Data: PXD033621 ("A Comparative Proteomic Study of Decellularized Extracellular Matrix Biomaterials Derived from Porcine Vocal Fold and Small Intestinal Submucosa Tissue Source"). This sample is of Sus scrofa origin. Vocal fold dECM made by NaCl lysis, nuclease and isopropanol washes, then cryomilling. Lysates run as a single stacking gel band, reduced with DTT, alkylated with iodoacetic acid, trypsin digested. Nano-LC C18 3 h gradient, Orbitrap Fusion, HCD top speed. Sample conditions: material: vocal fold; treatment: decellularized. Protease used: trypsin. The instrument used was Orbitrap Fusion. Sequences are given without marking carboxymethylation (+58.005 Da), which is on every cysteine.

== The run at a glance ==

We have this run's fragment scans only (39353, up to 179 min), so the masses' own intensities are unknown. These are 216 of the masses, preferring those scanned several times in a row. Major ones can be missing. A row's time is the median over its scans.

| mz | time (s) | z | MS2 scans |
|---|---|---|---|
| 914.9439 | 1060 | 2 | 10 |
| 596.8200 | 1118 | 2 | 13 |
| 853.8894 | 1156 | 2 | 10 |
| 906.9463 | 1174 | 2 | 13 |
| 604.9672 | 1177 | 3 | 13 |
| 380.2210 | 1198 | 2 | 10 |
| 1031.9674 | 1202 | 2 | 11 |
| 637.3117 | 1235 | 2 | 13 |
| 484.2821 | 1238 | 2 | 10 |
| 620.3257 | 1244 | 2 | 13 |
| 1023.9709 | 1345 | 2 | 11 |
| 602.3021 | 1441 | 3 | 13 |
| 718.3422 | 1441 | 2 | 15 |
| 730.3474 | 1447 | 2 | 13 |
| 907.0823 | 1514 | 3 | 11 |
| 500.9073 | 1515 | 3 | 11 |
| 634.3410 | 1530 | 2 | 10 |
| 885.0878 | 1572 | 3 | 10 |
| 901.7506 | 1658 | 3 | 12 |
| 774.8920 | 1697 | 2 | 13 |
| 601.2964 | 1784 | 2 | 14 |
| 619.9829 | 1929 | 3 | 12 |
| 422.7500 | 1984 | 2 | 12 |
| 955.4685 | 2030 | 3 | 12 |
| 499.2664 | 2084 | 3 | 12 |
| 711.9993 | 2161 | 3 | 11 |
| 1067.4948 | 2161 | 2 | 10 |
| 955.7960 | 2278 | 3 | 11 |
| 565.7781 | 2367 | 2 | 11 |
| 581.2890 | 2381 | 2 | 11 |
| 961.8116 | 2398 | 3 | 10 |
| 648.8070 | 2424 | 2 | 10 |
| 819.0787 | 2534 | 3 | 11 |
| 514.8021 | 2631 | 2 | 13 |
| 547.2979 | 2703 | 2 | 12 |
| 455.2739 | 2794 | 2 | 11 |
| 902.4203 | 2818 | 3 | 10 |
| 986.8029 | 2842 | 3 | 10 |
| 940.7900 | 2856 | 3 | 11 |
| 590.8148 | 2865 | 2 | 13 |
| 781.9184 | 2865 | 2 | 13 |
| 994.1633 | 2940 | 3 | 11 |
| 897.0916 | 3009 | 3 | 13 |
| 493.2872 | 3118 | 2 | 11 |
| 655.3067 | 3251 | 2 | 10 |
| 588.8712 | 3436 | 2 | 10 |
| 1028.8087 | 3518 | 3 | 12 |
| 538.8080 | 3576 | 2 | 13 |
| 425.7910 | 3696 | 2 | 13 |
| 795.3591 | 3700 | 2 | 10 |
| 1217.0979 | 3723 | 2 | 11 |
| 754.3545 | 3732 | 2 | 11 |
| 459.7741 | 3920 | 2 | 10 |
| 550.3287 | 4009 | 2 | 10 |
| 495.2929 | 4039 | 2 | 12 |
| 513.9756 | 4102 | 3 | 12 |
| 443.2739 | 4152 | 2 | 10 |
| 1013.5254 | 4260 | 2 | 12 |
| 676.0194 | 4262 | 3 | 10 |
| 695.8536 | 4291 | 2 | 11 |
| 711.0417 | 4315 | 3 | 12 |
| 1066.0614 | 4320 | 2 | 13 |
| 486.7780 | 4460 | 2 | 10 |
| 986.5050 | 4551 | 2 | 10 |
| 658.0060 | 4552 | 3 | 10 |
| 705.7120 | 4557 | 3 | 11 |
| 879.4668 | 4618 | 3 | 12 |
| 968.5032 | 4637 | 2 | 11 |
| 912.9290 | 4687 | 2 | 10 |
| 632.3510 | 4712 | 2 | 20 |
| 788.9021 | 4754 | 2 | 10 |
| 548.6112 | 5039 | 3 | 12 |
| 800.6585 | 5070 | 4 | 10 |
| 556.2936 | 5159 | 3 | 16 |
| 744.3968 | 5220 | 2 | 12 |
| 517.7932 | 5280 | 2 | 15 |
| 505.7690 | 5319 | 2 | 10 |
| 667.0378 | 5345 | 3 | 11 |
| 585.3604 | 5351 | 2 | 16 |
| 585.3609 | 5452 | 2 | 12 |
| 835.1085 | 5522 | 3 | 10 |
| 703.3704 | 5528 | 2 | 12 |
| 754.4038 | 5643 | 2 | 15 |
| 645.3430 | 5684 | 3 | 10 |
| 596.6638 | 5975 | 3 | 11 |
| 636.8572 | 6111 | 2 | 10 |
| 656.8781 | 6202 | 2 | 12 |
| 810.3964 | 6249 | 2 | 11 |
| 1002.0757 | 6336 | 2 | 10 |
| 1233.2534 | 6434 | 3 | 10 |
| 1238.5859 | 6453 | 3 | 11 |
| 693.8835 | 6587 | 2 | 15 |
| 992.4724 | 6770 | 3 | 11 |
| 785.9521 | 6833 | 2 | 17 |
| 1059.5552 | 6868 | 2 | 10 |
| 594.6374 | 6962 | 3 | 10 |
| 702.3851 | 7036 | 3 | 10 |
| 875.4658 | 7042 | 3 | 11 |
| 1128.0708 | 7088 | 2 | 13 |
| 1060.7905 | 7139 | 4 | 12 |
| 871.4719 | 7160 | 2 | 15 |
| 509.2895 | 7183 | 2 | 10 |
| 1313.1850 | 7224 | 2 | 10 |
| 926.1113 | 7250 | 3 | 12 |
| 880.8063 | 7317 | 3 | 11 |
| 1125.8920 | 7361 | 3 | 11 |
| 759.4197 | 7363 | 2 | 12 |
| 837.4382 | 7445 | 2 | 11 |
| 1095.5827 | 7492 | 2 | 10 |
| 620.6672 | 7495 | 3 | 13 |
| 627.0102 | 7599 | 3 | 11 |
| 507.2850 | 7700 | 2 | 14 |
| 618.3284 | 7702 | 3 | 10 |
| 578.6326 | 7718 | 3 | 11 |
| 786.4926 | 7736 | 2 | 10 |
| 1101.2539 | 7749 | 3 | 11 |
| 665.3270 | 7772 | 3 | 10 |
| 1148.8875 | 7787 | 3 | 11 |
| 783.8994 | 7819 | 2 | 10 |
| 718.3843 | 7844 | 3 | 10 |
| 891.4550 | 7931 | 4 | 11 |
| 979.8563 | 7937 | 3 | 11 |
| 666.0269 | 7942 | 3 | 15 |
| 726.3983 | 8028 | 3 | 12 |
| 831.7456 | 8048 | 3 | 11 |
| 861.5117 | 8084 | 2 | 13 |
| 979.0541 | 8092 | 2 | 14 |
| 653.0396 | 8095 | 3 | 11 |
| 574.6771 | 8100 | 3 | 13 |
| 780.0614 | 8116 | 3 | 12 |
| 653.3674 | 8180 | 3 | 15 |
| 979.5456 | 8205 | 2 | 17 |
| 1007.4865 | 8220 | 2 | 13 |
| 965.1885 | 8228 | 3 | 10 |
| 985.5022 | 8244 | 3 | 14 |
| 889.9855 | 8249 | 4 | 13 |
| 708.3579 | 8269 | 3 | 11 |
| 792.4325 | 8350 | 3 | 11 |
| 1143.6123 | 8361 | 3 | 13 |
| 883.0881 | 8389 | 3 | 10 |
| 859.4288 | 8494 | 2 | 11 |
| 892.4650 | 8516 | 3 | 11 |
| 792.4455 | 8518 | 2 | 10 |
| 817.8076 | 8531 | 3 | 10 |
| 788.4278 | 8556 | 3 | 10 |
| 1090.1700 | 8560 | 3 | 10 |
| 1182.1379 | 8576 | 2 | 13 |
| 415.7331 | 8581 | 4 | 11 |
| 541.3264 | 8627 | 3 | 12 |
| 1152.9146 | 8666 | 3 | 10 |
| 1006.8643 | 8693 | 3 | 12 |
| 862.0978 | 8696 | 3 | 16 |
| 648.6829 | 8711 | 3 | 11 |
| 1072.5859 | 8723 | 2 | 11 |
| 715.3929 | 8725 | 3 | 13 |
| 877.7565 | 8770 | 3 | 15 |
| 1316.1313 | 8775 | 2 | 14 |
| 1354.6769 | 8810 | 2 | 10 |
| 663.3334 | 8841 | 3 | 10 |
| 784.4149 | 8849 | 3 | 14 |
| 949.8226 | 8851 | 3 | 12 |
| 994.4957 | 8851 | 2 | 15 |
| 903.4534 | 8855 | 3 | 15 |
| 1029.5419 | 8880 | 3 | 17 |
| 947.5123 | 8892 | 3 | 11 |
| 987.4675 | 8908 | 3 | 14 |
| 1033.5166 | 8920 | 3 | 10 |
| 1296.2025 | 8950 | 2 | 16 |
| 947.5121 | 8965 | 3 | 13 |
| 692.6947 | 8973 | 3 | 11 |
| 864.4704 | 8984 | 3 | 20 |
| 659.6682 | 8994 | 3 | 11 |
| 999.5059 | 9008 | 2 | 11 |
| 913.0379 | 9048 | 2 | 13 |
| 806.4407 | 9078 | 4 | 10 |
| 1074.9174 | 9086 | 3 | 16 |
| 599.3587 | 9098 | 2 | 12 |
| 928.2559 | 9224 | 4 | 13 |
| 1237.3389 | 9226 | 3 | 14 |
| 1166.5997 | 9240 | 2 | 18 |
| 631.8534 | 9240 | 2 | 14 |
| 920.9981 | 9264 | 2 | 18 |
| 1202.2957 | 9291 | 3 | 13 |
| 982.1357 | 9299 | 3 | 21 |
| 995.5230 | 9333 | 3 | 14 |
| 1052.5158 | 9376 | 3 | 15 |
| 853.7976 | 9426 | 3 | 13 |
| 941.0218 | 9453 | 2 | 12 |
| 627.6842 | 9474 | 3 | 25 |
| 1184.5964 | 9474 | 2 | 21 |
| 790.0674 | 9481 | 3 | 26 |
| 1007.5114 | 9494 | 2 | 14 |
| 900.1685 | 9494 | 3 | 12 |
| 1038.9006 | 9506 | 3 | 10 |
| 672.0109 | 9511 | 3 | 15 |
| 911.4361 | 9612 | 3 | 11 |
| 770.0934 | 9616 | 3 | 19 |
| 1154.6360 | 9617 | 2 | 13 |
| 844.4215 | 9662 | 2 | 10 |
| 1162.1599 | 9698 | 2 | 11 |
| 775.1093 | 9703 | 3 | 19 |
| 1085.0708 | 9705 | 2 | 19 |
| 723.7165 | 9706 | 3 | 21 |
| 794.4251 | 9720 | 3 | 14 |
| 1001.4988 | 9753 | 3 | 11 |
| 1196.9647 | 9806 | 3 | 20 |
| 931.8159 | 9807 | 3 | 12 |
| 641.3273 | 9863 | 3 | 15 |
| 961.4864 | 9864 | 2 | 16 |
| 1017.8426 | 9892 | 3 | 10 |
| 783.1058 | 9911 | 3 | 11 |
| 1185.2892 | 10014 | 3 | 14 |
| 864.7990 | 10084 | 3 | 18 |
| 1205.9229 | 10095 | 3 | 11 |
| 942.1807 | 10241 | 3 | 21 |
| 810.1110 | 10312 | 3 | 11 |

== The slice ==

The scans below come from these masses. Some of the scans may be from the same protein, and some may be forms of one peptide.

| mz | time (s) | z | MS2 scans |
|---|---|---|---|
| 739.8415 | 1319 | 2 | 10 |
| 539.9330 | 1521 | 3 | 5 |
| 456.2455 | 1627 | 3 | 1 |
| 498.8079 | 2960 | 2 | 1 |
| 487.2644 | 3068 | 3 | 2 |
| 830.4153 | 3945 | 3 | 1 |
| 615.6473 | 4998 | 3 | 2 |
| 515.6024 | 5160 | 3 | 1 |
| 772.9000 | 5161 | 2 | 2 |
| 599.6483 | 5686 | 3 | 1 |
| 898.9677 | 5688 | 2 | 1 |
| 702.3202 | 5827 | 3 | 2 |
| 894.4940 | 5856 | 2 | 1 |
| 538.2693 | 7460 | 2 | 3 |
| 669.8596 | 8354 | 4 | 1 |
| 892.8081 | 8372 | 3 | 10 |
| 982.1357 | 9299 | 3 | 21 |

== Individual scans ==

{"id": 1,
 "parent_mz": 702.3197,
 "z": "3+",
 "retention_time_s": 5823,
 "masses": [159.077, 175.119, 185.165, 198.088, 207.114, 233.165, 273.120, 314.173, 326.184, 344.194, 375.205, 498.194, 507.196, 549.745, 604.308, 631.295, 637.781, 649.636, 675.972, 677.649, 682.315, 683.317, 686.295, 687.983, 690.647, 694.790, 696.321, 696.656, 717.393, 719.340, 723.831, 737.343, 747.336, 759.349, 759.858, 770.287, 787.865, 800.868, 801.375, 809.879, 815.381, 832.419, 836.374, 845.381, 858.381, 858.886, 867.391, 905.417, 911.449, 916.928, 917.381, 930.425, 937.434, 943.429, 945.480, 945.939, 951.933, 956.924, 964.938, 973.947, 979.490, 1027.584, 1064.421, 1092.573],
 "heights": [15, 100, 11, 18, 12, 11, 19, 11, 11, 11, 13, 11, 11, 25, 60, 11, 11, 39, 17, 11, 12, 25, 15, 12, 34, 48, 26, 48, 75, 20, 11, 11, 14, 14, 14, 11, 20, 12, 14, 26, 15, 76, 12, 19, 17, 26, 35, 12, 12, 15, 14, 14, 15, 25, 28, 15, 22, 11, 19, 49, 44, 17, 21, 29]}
Putative IDs: unidentified

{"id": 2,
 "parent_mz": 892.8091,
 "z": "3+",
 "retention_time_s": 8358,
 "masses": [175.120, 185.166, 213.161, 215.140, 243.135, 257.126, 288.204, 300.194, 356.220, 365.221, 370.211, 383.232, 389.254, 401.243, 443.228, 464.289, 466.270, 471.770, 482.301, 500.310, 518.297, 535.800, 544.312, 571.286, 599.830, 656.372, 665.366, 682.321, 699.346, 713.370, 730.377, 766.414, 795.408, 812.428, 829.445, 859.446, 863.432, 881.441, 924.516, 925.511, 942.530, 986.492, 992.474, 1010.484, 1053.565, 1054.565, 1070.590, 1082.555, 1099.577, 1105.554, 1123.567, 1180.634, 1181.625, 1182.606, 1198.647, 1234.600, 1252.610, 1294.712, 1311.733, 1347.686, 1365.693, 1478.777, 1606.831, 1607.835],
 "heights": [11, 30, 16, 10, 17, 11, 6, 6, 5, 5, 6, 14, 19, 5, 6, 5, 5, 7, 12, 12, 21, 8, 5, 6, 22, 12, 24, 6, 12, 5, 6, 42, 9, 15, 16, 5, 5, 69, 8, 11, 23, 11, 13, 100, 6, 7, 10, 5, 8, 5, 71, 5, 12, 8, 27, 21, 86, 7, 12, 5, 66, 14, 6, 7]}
Putative IDs: {"VISTVTNNIQQIIEIEDTFETLR": "very strong"}
Peak identities:
175.120: y1
185.166: a2
213.161: b2
215.140: internal-TL
243.135: internal-IE
257.126: internal-QQ
288.204: y2
300.194: b3
356.220: internal-IIE
370.211: internal-IQQ
383.232: b4-H2O
389.254: y3
401.243: b4
443.228: internal-TNNI
482.301: b5-H2O
500.310: b5
518.297: y4
665.366: y5
766.414: y6
795.408: y13-NH3^2
829.445: b8
859.446: y14-NH3^2
863.432: y7-H2O
881.441: y7
924.516: b9-H2O
925.511: b9-NH3
942.530: b9
992.474: y8-H2O
1010.484: y8
1053.565: b10-NH3
1054.565: b10-NH3 iso1
1070.590: b10
1105.554: y9-H2O
1123.567: y9
1180.634: b11-H2O
1181.625: b11-NH3
1198.647: b11
1234.600: y10-H2O
1252.610: y10
1294.712: b12-NH3
1311.733: b12
1347.686: y11-H2O
1365.693: y11
1478.777: y12
1606.831: y13
1607.835: y13 iso1

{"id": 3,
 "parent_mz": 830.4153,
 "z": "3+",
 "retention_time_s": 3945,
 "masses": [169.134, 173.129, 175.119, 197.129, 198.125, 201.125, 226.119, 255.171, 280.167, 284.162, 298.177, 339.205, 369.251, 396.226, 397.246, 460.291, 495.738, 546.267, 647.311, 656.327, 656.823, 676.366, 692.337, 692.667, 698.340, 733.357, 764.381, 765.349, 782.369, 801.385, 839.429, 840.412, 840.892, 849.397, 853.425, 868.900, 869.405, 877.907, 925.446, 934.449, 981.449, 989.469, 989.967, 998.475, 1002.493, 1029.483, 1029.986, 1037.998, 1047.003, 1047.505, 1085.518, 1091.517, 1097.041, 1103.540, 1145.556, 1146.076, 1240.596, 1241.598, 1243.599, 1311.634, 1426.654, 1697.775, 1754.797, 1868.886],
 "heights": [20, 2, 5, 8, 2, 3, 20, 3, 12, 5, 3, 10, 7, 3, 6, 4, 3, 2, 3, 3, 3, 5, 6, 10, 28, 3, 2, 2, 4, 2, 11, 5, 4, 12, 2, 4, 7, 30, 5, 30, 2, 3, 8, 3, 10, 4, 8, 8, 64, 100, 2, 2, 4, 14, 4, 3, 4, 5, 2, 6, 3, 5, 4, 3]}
Putative IDs: {"LSPVPQLGPSSDAHTYYSESVVR": "very strong"}
Peak identities:
169.134: internal-PV-CO
173.129: a2
175.119: y1
197.129: internal-PV
198.125: internal-PQ-CO
201.125: b2
226.119: internal-PQ
280.167: b3-H2O
284.162: internal-SPV
298.177: b3
339.205: internal-PQL
369.251: a4
396.226: internal-PQLG
397.246: b4
460.291: y4
647.311: y11-H2O^2
656.327: y11^2
676.366: y6
839.429: y7
840.892: y15-NH3^2
849.397: y15^2
868.900: y16-H2O^2
869.405: y16-NH3^2
877.907: y16^2
925.446: y17-H2O^2
934.449: y17^2
989.469: y18-H2O^2
989.967: y18-NH3^2
998.475: y18^2
1002.493: y8
1037.998: y19-H2O^2
1047.003: y19^2
1047.505: y19^2 iso1
1085.518: y9-H2O
1103.540: y9
1240.596: y10
1241.598: y10 iso1
1311.634: y11
1426.654: y12
1697.775: y15
1754.797: y16

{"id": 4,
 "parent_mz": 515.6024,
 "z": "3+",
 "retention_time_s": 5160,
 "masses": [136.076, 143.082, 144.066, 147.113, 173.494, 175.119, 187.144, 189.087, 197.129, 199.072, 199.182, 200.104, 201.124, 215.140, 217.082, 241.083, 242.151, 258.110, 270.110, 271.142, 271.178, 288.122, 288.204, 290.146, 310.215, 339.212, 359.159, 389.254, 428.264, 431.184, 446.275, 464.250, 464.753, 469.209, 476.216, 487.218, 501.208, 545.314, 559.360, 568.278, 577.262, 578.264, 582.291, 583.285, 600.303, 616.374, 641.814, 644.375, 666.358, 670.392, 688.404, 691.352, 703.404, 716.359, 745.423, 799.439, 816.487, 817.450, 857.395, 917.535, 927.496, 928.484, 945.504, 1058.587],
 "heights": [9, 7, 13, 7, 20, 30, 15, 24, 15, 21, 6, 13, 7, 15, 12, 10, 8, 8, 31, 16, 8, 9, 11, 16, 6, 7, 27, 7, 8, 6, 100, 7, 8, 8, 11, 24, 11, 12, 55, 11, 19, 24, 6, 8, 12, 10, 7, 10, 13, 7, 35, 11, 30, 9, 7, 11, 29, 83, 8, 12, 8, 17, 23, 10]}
Putative IDs: {"DTAAQIQEELGTLR": "very strong"}
Peak identities:
143.082: internal-AA
175.119: y1
189.087: a2
199.072: b2-H2O
200.104: internal-AQ
217.082: b2
242.151: internal-QI
258.110: internal-QE
270.110: b3-H2O
271.142: internal-AAQ
271.178: y2-NH3
288.122: b3
288.204: y2
359.159: b4
389.254: y3
428.264: y4-H2O
446.275: y4
464.250: y8-H2O^2
464.753: y8-H2O^2 iso1
469.209: b5-H2O
487.218: b5
559.360: y5
582.291: b6-H2O
600.303: b6
670.392: y6-H2O
688.404: y6
799.439: y7-H2O
817.450: y7
857.395: b8
927.496: y8-H2O
928.484: y8-NH3
945.504: y8
1058.587: y9
Likely also present: LTLSALLDGK, charge 2, m/z 515.81; its peaks: y1 147.113, b2 215.140, y6 616.374, y7 703.404, y8 816.487, y9 917.535

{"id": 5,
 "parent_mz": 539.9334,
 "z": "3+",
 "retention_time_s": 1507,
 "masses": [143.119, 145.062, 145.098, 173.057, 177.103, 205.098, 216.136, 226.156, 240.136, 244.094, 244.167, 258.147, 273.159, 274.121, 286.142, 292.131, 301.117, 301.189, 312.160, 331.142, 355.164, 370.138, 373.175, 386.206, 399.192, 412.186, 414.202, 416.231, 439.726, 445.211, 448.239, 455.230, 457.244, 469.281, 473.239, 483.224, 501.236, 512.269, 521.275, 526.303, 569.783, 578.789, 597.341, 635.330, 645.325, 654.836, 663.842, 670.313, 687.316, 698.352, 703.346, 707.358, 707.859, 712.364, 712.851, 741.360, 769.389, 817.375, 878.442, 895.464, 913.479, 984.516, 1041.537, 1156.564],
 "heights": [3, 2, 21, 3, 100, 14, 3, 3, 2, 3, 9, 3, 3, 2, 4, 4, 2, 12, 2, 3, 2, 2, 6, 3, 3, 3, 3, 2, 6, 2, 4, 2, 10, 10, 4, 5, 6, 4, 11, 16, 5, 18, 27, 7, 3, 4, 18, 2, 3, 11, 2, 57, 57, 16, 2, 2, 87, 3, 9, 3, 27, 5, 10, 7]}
Putative IDs: no peptide assigned

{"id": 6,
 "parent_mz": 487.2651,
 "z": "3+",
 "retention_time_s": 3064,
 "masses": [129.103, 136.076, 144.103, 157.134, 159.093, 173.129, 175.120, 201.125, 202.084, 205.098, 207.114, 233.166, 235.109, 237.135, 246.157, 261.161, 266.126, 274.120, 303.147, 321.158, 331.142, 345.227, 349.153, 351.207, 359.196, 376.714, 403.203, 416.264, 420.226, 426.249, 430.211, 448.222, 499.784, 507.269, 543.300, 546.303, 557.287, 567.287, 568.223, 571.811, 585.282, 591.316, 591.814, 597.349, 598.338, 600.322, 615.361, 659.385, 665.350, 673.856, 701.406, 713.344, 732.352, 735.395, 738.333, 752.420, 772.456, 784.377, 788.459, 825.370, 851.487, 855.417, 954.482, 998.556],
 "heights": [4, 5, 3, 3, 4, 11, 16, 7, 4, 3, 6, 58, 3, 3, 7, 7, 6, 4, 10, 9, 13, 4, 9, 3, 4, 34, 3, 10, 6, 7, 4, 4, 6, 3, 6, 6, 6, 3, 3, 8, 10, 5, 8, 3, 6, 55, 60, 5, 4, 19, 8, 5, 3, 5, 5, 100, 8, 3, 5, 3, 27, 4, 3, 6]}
Putative IDs: {"LFGGSFVHQAAVAR": "very strong"}
Peak identities:
175.120: y1
202.084: internal-GGS
205.098: internal-FG
207.114: internal-SF-CO
233.166: a2
235.109: internal-SF
237.135: internal-VH
246.157: y2
261.161: b2
266.126: internal-HQ
345.227: y3
349.153: internal-FGGS
376.714: y7^2
416.264: y4
426.249: y8^2
499.784: y9^2
543.300: y10^2
571.811: y11^2
591.316: y12-H2O^2
598.338: y6-NH3
600.322: y12^2
615.361: y6
673.856: y13^2
735.395: y7-NH3
752.420: y7
851.487: y8
998.556: y9

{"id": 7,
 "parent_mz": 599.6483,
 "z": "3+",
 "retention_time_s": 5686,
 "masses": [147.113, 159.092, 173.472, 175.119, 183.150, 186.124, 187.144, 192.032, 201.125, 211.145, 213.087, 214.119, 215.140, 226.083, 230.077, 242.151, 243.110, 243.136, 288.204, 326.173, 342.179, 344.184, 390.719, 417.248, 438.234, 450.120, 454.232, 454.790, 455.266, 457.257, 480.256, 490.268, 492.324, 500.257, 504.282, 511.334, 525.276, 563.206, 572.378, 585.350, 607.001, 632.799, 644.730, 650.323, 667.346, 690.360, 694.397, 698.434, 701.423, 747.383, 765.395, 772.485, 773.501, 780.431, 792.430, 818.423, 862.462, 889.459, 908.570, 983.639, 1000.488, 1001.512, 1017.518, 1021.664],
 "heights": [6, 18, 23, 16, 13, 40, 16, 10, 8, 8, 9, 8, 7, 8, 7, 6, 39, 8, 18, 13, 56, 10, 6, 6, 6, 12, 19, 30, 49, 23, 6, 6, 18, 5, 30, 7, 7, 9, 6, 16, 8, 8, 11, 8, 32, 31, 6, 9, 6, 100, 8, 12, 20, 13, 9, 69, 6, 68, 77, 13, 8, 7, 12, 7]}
Putative IDs: {"NQVIPDLQAAGWSELR": "very strong"}
Peak identities:
159.092: imm W
175.119: y1
183.150: internal-IP-CO
211.145: internal-IP
213.087: internal-PD
215.140: internal-EL-CO
226.083: b2-NH3
242.151: internal-LQ
243.110: b2
243.136: internal-EL
288.204: y2
326.173: internal-IPD
342.179: b3
417.248: y3
438.234: b4-NH3
454.232: internal-PDLQ
455.266: b4
500.257: y9-H2O^2
504.282: y4
650.323: b6-NH3
667.346: b6
690.360: y5
747.383: y6
780.431: b7
818.423: y7
889.459: y8
1000.488: y9-NH3
1017.518: y9

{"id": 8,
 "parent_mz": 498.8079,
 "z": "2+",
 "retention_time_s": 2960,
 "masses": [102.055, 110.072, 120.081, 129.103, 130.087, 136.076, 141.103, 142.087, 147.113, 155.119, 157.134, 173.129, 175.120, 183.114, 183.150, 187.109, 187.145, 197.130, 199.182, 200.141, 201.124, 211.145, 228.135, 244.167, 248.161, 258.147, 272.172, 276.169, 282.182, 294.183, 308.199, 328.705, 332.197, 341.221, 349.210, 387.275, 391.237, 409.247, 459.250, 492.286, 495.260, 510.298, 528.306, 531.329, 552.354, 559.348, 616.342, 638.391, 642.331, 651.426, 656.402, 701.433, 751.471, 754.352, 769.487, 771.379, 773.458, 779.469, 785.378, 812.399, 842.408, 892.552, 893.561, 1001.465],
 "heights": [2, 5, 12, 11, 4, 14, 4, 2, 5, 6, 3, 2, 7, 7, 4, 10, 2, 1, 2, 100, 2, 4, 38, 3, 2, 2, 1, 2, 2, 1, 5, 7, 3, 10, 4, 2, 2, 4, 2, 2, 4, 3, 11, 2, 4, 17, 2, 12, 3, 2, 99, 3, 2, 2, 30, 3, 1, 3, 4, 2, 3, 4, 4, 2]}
Putative IDs: {"NIIPPLTTK": "very strong"}
Peak identities:
129.103: y1-H2O
130.087: y1-NH3
147.113: y1
183.150: internal-IP-CO
200.141: a2
211.145: internal-IP
228.135: b2
248.161: y2
308.199: internal-IPP
328.705: y6^2
341.221: b3
349.210: y3
409.247: internal-PPLT
510.298: internal-PPLTT
559.348: y5
638.391: y6-H2O
656.402: y6
751.471: y7-H2O
769.487: y7

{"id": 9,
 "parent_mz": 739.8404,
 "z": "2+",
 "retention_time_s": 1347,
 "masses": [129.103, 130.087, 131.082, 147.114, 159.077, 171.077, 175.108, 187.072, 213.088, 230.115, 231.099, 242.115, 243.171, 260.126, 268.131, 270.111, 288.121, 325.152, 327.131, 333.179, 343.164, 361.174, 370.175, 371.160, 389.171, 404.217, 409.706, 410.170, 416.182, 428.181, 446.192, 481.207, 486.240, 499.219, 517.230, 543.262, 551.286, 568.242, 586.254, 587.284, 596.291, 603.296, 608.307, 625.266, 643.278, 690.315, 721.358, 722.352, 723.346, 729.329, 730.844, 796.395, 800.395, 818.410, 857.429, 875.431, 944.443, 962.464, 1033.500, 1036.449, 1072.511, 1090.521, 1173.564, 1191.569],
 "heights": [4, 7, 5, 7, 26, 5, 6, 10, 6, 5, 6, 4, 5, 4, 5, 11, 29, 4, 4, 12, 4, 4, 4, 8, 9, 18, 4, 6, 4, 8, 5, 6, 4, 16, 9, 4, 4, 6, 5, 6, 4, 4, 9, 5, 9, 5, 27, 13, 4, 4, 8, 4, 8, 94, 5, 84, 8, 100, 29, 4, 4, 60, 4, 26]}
Putative IDs: not identified

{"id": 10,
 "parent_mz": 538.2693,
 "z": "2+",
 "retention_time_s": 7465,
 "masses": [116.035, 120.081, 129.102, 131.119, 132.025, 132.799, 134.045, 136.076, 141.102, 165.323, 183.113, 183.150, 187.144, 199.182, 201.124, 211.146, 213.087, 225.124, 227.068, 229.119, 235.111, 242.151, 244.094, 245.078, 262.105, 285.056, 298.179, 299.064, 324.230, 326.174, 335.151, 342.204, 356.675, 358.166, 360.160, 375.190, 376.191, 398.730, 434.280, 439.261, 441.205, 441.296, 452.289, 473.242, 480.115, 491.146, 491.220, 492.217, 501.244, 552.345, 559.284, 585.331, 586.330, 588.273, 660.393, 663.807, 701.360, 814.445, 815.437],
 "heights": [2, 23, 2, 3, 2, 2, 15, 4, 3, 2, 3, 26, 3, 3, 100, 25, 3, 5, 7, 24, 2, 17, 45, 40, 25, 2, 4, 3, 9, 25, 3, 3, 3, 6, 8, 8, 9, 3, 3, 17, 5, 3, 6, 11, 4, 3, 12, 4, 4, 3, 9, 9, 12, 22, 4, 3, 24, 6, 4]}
Putative IDs: {"EDKSQLLEN": "strong"}
Peak identities:
116.035: y1-NH3
227.068: b2-H2O
244.094: y2-H2O
245.078: b2
262.105: y2
358.166: y3-NH3
375.190: y3
588.273: b5
701.360: b6
814.445: b7

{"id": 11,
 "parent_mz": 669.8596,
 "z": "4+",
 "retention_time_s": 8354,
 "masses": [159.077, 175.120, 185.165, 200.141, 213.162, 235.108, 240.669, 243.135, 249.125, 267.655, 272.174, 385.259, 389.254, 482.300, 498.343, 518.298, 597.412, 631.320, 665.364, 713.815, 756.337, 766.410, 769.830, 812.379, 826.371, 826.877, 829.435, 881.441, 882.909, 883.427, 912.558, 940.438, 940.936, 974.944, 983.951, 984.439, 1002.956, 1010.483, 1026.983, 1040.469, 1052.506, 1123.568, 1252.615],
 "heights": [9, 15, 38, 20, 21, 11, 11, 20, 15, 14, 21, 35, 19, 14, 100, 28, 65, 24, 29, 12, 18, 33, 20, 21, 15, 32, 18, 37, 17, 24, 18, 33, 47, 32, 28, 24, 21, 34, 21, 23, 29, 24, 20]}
The same neutral mass as scan 2, in a different charge state and at about the same time. Recurring here: that scan's y3, y4, y5, y6, y7, y8, y9 and y10.
Putative IDs: {"VISTVTNNIQQIIEIEDTFETLR": "very strong"}
Peak identities:
175.120: y1
185.165: a2
213.162: b2
389.254: y3
482.300: b5-H2O
518.298: y4
665.364: y5
766.410: y6
829.435: b8
881.441: y7
1010.483: y8
1123.568: y9
1252.615: y10

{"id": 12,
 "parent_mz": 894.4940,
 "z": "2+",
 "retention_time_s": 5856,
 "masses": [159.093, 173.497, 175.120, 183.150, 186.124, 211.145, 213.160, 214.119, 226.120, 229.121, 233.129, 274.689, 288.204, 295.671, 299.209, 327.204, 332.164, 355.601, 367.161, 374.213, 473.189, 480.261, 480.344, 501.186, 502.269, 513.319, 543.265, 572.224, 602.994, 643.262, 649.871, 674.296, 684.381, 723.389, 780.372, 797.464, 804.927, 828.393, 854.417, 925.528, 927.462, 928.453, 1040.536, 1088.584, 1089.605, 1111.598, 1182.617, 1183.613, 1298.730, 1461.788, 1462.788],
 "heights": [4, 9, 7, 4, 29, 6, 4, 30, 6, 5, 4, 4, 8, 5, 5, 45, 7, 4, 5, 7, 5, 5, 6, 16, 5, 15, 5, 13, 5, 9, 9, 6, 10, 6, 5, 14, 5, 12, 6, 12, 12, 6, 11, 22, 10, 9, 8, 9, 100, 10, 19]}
Putative IDs: {"NVLYPLYQLGNPQLR": "very strong"}
Peak identities:
175.120: y1
183.150: internal-PL-CO
186.124: a2
211.145: internal-PL
213.160: internal-VL
214.119: b2
226.120: internal-PQ
288.204: y2
299.209: a3
327.204: b3
502.269: internal-PLYQ
513.319: y4
649.871: y11^2
684.381: y6
797.464: y7
925.528: y8
1088.584: y9
1298.730: y11
1461.788: y12

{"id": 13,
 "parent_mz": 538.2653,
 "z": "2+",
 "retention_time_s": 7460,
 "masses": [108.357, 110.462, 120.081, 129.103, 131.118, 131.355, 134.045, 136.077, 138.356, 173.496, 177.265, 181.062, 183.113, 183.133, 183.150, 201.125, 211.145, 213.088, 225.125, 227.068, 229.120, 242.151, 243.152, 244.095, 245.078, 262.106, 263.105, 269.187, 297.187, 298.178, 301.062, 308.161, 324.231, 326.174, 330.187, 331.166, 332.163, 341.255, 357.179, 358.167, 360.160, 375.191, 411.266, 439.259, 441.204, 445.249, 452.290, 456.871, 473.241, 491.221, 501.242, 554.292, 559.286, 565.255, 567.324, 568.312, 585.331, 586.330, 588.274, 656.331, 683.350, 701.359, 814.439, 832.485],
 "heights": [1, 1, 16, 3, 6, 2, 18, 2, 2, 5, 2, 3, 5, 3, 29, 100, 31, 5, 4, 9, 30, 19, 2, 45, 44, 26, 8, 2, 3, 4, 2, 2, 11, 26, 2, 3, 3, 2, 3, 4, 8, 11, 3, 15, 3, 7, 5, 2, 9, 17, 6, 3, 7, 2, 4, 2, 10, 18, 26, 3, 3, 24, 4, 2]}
The same precursor as scan 10 and at about the same time. Recurring here: that scan's b2, b5, b6, b7, y2 and y3.
Putative IDs: {"EDKSQLLEN": "strong"}
Peak identities:
227.068: b2-H2O
244.095: y2-H2O
245.078: b2
262.106: y2
331.166: internal-DKS
357.179: y3-H2O
358.167: y3-NH3
375.191: y3
588.274: b5
683.350: b6-H2O
701.359: b6
814.439: b7

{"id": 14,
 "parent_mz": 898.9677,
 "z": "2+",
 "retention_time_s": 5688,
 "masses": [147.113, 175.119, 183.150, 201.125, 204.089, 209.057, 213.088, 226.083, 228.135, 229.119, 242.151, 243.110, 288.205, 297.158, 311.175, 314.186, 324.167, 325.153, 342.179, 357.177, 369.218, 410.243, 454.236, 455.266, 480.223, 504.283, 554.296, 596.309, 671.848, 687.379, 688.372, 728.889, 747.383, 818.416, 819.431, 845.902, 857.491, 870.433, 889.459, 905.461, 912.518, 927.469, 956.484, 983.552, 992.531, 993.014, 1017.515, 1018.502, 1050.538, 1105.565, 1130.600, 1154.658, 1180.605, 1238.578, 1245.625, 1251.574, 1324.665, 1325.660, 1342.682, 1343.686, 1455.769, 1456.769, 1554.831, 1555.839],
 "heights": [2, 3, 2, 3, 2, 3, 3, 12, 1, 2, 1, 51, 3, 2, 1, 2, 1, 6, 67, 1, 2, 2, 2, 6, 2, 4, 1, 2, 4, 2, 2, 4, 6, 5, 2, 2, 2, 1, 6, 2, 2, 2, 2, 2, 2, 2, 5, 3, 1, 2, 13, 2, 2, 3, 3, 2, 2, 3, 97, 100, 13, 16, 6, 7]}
Same neutral mass as scan 7, at another charge and at about the same time. Shared peaks include that scan's b4, y1, y2, y4, y6, y7, y8 and y9.
Putative IDs: {"NQVIPDLQAAGWSELR": "very strong"}
Peak identities:
175.119: y1
201.125: internal-DL-CO
213.088: internal-PD
226.083: b2-NH3
228.135: internal-QV
229.119: internal-DL
242.151: internal-LQ
243.110: b2
288.205: y2
314.186: a3
324.167: b3-H2O
325.153: b3-NH3
342.179: b3
357.177: internal-DLQ
454.236: internal-PDLQ
455.266: b4
504.283: y4
596.309: internal-PDLQAA
671.848: y12^2
747.383: y6
818.416: y7
889.459: y8
1017.515: y9
1130.600: y10
1245.625: y11
1324.665: y12-H2O
1325.660: y12-NH3
1342.682: y12
1343.686: y12 iso1
1455.769: y13
1456.769: y13 iso1
1554.831: y14
1555.839: y14 iso1

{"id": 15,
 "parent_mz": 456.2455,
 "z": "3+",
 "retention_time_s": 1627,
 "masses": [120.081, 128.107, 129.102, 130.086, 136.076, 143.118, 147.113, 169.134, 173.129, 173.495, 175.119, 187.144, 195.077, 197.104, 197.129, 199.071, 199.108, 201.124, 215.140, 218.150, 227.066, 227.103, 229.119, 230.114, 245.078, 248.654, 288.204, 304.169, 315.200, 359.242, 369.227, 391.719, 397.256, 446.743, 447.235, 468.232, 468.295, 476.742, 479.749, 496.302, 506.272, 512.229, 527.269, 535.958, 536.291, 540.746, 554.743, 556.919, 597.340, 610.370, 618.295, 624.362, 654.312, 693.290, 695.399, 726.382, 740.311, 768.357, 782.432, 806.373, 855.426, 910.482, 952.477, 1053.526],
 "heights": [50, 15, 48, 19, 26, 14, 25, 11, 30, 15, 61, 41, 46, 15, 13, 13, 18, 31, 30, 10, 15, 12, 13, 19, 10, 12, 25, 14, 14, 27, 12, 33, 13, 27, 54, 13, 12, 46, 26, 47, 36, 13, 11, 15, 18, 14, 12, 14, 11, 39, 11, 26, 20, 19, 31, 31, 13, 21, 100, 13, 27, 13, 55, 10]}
Putative IDs: {"VTLTPEEEAHLK": "very strong"}
Peak identities:
129.102: y1-H2O
130.086: y1-NH3
147.113: y1
173.129: a2
201.124: b2
397.256: y3
468.232: y8-NH3^2
468.295: y4
476.742: y8^2
527.269: y9^2
597.340: y5
693.290: internal-PEEEAH
726.382: y6
855.426: y7
952.477: y8
1053.526: y9

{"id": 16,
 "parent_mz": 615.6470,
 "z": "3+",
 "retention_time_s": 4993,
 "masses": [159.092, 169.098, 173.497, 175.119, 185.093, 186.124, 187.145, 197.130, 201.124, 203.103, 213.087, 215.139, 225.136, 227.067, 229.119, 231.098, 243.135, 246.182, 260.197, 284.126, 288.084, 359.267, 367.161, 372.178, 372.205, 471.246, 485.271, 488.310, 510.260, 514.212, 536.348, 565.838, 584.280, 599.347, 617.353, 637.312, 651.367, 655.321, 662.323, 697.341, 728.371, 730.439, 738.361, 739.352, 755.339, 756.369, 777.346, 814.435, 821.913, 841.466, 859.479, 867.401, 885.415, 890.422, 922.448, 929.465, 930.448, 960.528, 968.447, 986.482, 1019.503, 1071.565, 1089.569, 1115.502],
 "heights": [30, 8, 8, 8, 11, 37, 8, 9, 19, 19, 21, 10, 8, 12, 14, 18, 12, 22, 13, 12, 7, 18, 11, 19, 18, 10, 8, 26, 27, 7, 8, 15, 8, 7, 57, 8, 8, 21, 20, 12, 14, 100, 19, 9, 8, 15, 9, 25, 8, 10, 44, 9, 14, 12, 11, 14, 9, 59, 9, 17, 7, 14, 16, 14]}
Putative IDs: {"GKWPDATETELEELVK": "very strong"}
Peak identities:
159.092: imm W
169.098: b2-NH3
185.093: internal-PD-CO
186.124: b2
203.103: internal-TE-CO
213.087: internal-PD
215.139: internal-EL-CO
231.098: internal-TE
243.135: internal-EL
246.182: y2
284.126: internal-PDA
359.267: y3
372.178: internal-ELE
372.205: b3
471.246: internal-EELV
488.310: y4
514.212: internal-PDATE
584.280: b5
599.347: y5-H2O
617.353: y5
637.312: b6-H2O
655.321: b6
728.371: y13-H2O^2
730.439: y6
738.361: b7-H2O
756.369: b7
841.466: y7-H2O
859.479: y7
867.401: b8-H2O
885.415: b8
960.528: y8
968.447: b9-H2O
1071.565: y9-H2O
1089.569: y9
1115.502: b10

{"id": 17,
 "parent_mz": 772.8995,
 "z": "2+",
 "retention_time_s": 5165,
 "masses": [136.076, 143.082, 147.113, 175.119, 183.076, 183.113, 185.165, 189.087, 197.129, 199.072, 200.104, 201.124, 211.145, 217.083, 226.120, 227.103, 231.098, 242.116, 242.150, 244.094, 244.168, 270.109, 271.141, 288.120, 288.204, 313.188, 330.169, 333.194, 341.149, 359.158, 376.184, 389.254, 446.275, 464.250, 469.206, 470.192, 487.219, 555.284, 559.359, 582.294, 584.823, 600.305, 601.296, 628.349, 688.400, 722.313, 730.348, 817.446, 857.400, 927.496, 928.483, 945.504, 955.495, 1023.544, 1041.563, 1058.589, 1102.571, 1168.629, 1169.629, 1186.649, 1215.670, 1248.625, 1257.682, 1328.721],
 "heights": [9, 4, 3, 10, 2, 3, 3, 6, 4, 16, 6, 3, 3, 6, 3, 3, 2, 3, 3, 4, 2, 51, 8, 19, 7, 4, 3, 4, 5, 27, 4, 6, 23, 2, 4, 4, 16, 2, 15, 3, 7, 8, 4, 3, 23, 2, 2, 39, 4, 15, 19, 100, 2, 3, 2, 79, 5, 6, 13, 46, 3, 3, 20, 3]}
Same neutral mass as scan 4, at another charge and at about the same time. Recurring here: that scan's y2, y3, y4, y5, y6, y7, y8 and y9.
Putative IDs: {"DTAAQIQEELGTLR": "very strong"}
Peak identities:
143.082: internal-AA
175.119: y1
189.087: a2
199.072: b2-H2O
200.104: internal-AQ
217.083: b2
242.150: internal-QI
270.109: b3-H2O
271.141: internal-AAQ
288.120: b3
288.204: y2
313.188: internal-AQI
341.149: b4-H2O
359.158: b4
389.254: y3
446.275: y4
464.250: y8-H2O^2
469.206: b5-H2O
470.192: b5-NH3
487.219: b5
559.359: y5
582.294: b6-H2O
584.823: y10-H2O^2
600.305: b6
688.400: y6
817.446: y7
857.400: b8
927.496: y8-H2O
928.483: y8-NH3
945.504: y8
1041.563: y9-NH3
1058.589: y9
1168.629: y10-H2O
1169.629: y10-NH3
1186.649: y10
1257.682: y11
1328.721: y12

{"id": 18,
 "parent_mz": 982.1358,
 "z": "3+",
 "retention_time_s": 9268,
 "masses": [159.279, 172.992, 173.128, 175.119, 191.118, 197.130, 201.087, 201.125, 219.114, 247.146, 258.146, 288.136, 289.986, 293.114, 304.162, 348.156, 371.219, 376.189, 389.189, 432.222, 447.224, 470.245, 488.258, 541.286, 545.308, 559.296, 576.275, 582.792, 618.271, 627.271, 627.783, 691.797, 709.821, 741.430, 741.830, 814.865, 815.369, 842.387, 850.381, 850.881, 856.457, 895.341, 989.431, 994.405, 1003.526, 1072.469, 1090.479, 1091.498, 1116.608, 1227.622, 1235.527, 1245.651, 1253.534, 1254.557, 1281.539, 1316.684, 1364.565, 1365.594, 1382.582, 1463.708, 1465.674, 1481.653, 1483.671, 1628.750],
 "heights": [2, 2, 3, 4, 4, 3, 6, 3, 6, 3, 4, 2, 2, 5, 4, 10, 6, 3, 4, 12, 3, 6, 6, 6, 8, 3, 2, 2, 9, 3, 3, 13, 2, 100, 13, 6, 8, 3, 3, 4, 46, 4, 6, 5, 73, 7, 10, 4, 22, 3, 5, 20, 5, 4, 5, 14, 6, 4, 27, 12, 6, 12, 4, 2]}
Putative IDs: {"TVGMVAGDEETYEVFAELFDPVIQER": "very strong"}
Peak identities:
173.128: a2
175.119: y1
191.118: internal-FA-CO
197.130: internal-PV
201.087: internal-AE
201.125: b2
219.114: internal-FA
247.146: internal-VF
258.146: b3
288.136: internal-VGM
293.114: internal-YE
304.162: y2
348.156: internal-FAE
371.219: y6^2
376.189: internal-EVF
389.189: b4
432.222: y3
447.224: internal-EVFA
470.245: b5-H2O
488.258: b5
541.286: b6-H2O
545.308: y4
559.296: b6
741.430: y6
856.457: y7
989.431: b10
1003.526: y8
1072.469: b11-H2O
1090.479: b11
1116.608: y9
1235.527: b12-H2O
1245.651: y10
1253.534: b12
1316.684: y11
1364.565: b13-H2O
1382.582: b13
1481.653: b14

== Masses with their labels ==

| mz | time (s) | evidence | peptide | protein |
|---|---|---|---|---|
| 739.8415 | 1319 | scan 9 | unassigned | - |
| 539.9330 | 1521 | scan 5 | unassigned | - |
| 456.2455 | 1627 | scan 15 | VTLTPEEEAHLK | LDHA |
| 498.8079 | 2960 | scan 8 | NIIPPLTTK | NAXD |
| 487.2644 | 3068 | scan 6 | LFGGSFVHQAAVAR | TPP1 |
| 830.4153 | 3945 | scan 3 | LSPVPQLGPSSDAHTYYSESVVR | SUN2 |
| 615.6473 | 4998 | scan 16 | GKWPDATETELEELVK | Vitamin D-binding protein (A0A8D0T3D6) |
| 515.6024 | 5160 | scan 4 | DTAAQIQEELGTLR | SUN2 |
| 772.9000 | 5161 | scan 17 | DTAAQIQEELGTLR | SUN2 |
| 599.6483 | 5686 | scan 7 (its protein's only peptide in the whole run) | NQVIPDLQAAGWSELR | 4a-hydroxytetrahydrobiopterin dehydratase (A0A8D1VG16) (rests on one peptide) |
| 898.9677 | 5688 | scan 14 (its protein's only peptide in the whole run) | NQVIPDLQAAGWSELR | 4a-hydroxytetrahydrobiopterin dehydratase (A0A8D1VG16) (rests on one peptide) |
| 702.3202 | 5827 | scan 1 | unassigned | - |
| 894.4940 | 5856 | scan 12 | NVLYPLYQLGNPQLR | MRPL23 |
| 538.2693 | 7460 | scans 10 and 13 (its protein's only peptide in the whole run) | EDKSQLLEN | MRPS30 (rests on one peptide) |
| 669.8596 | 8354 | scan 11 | VISTVTNNIQQIIEIEDTFETLR | TGFBI |
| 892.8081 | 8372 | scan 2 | VISTVTNNIQQIIEIEDTFETLR | TGFBI |
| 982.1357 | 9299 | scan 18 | TVGMVAGDEETYEVFAELFDPVIQER | CKMT1 |

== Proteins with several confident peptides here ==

- Scans 3, 4 and 17: 2 peptides of Sad1 and UNC84 domain containing 2 (SUN2, A0A8W4FNM2). These scans cover residues 54-76 and 363-376 of its 751 residues.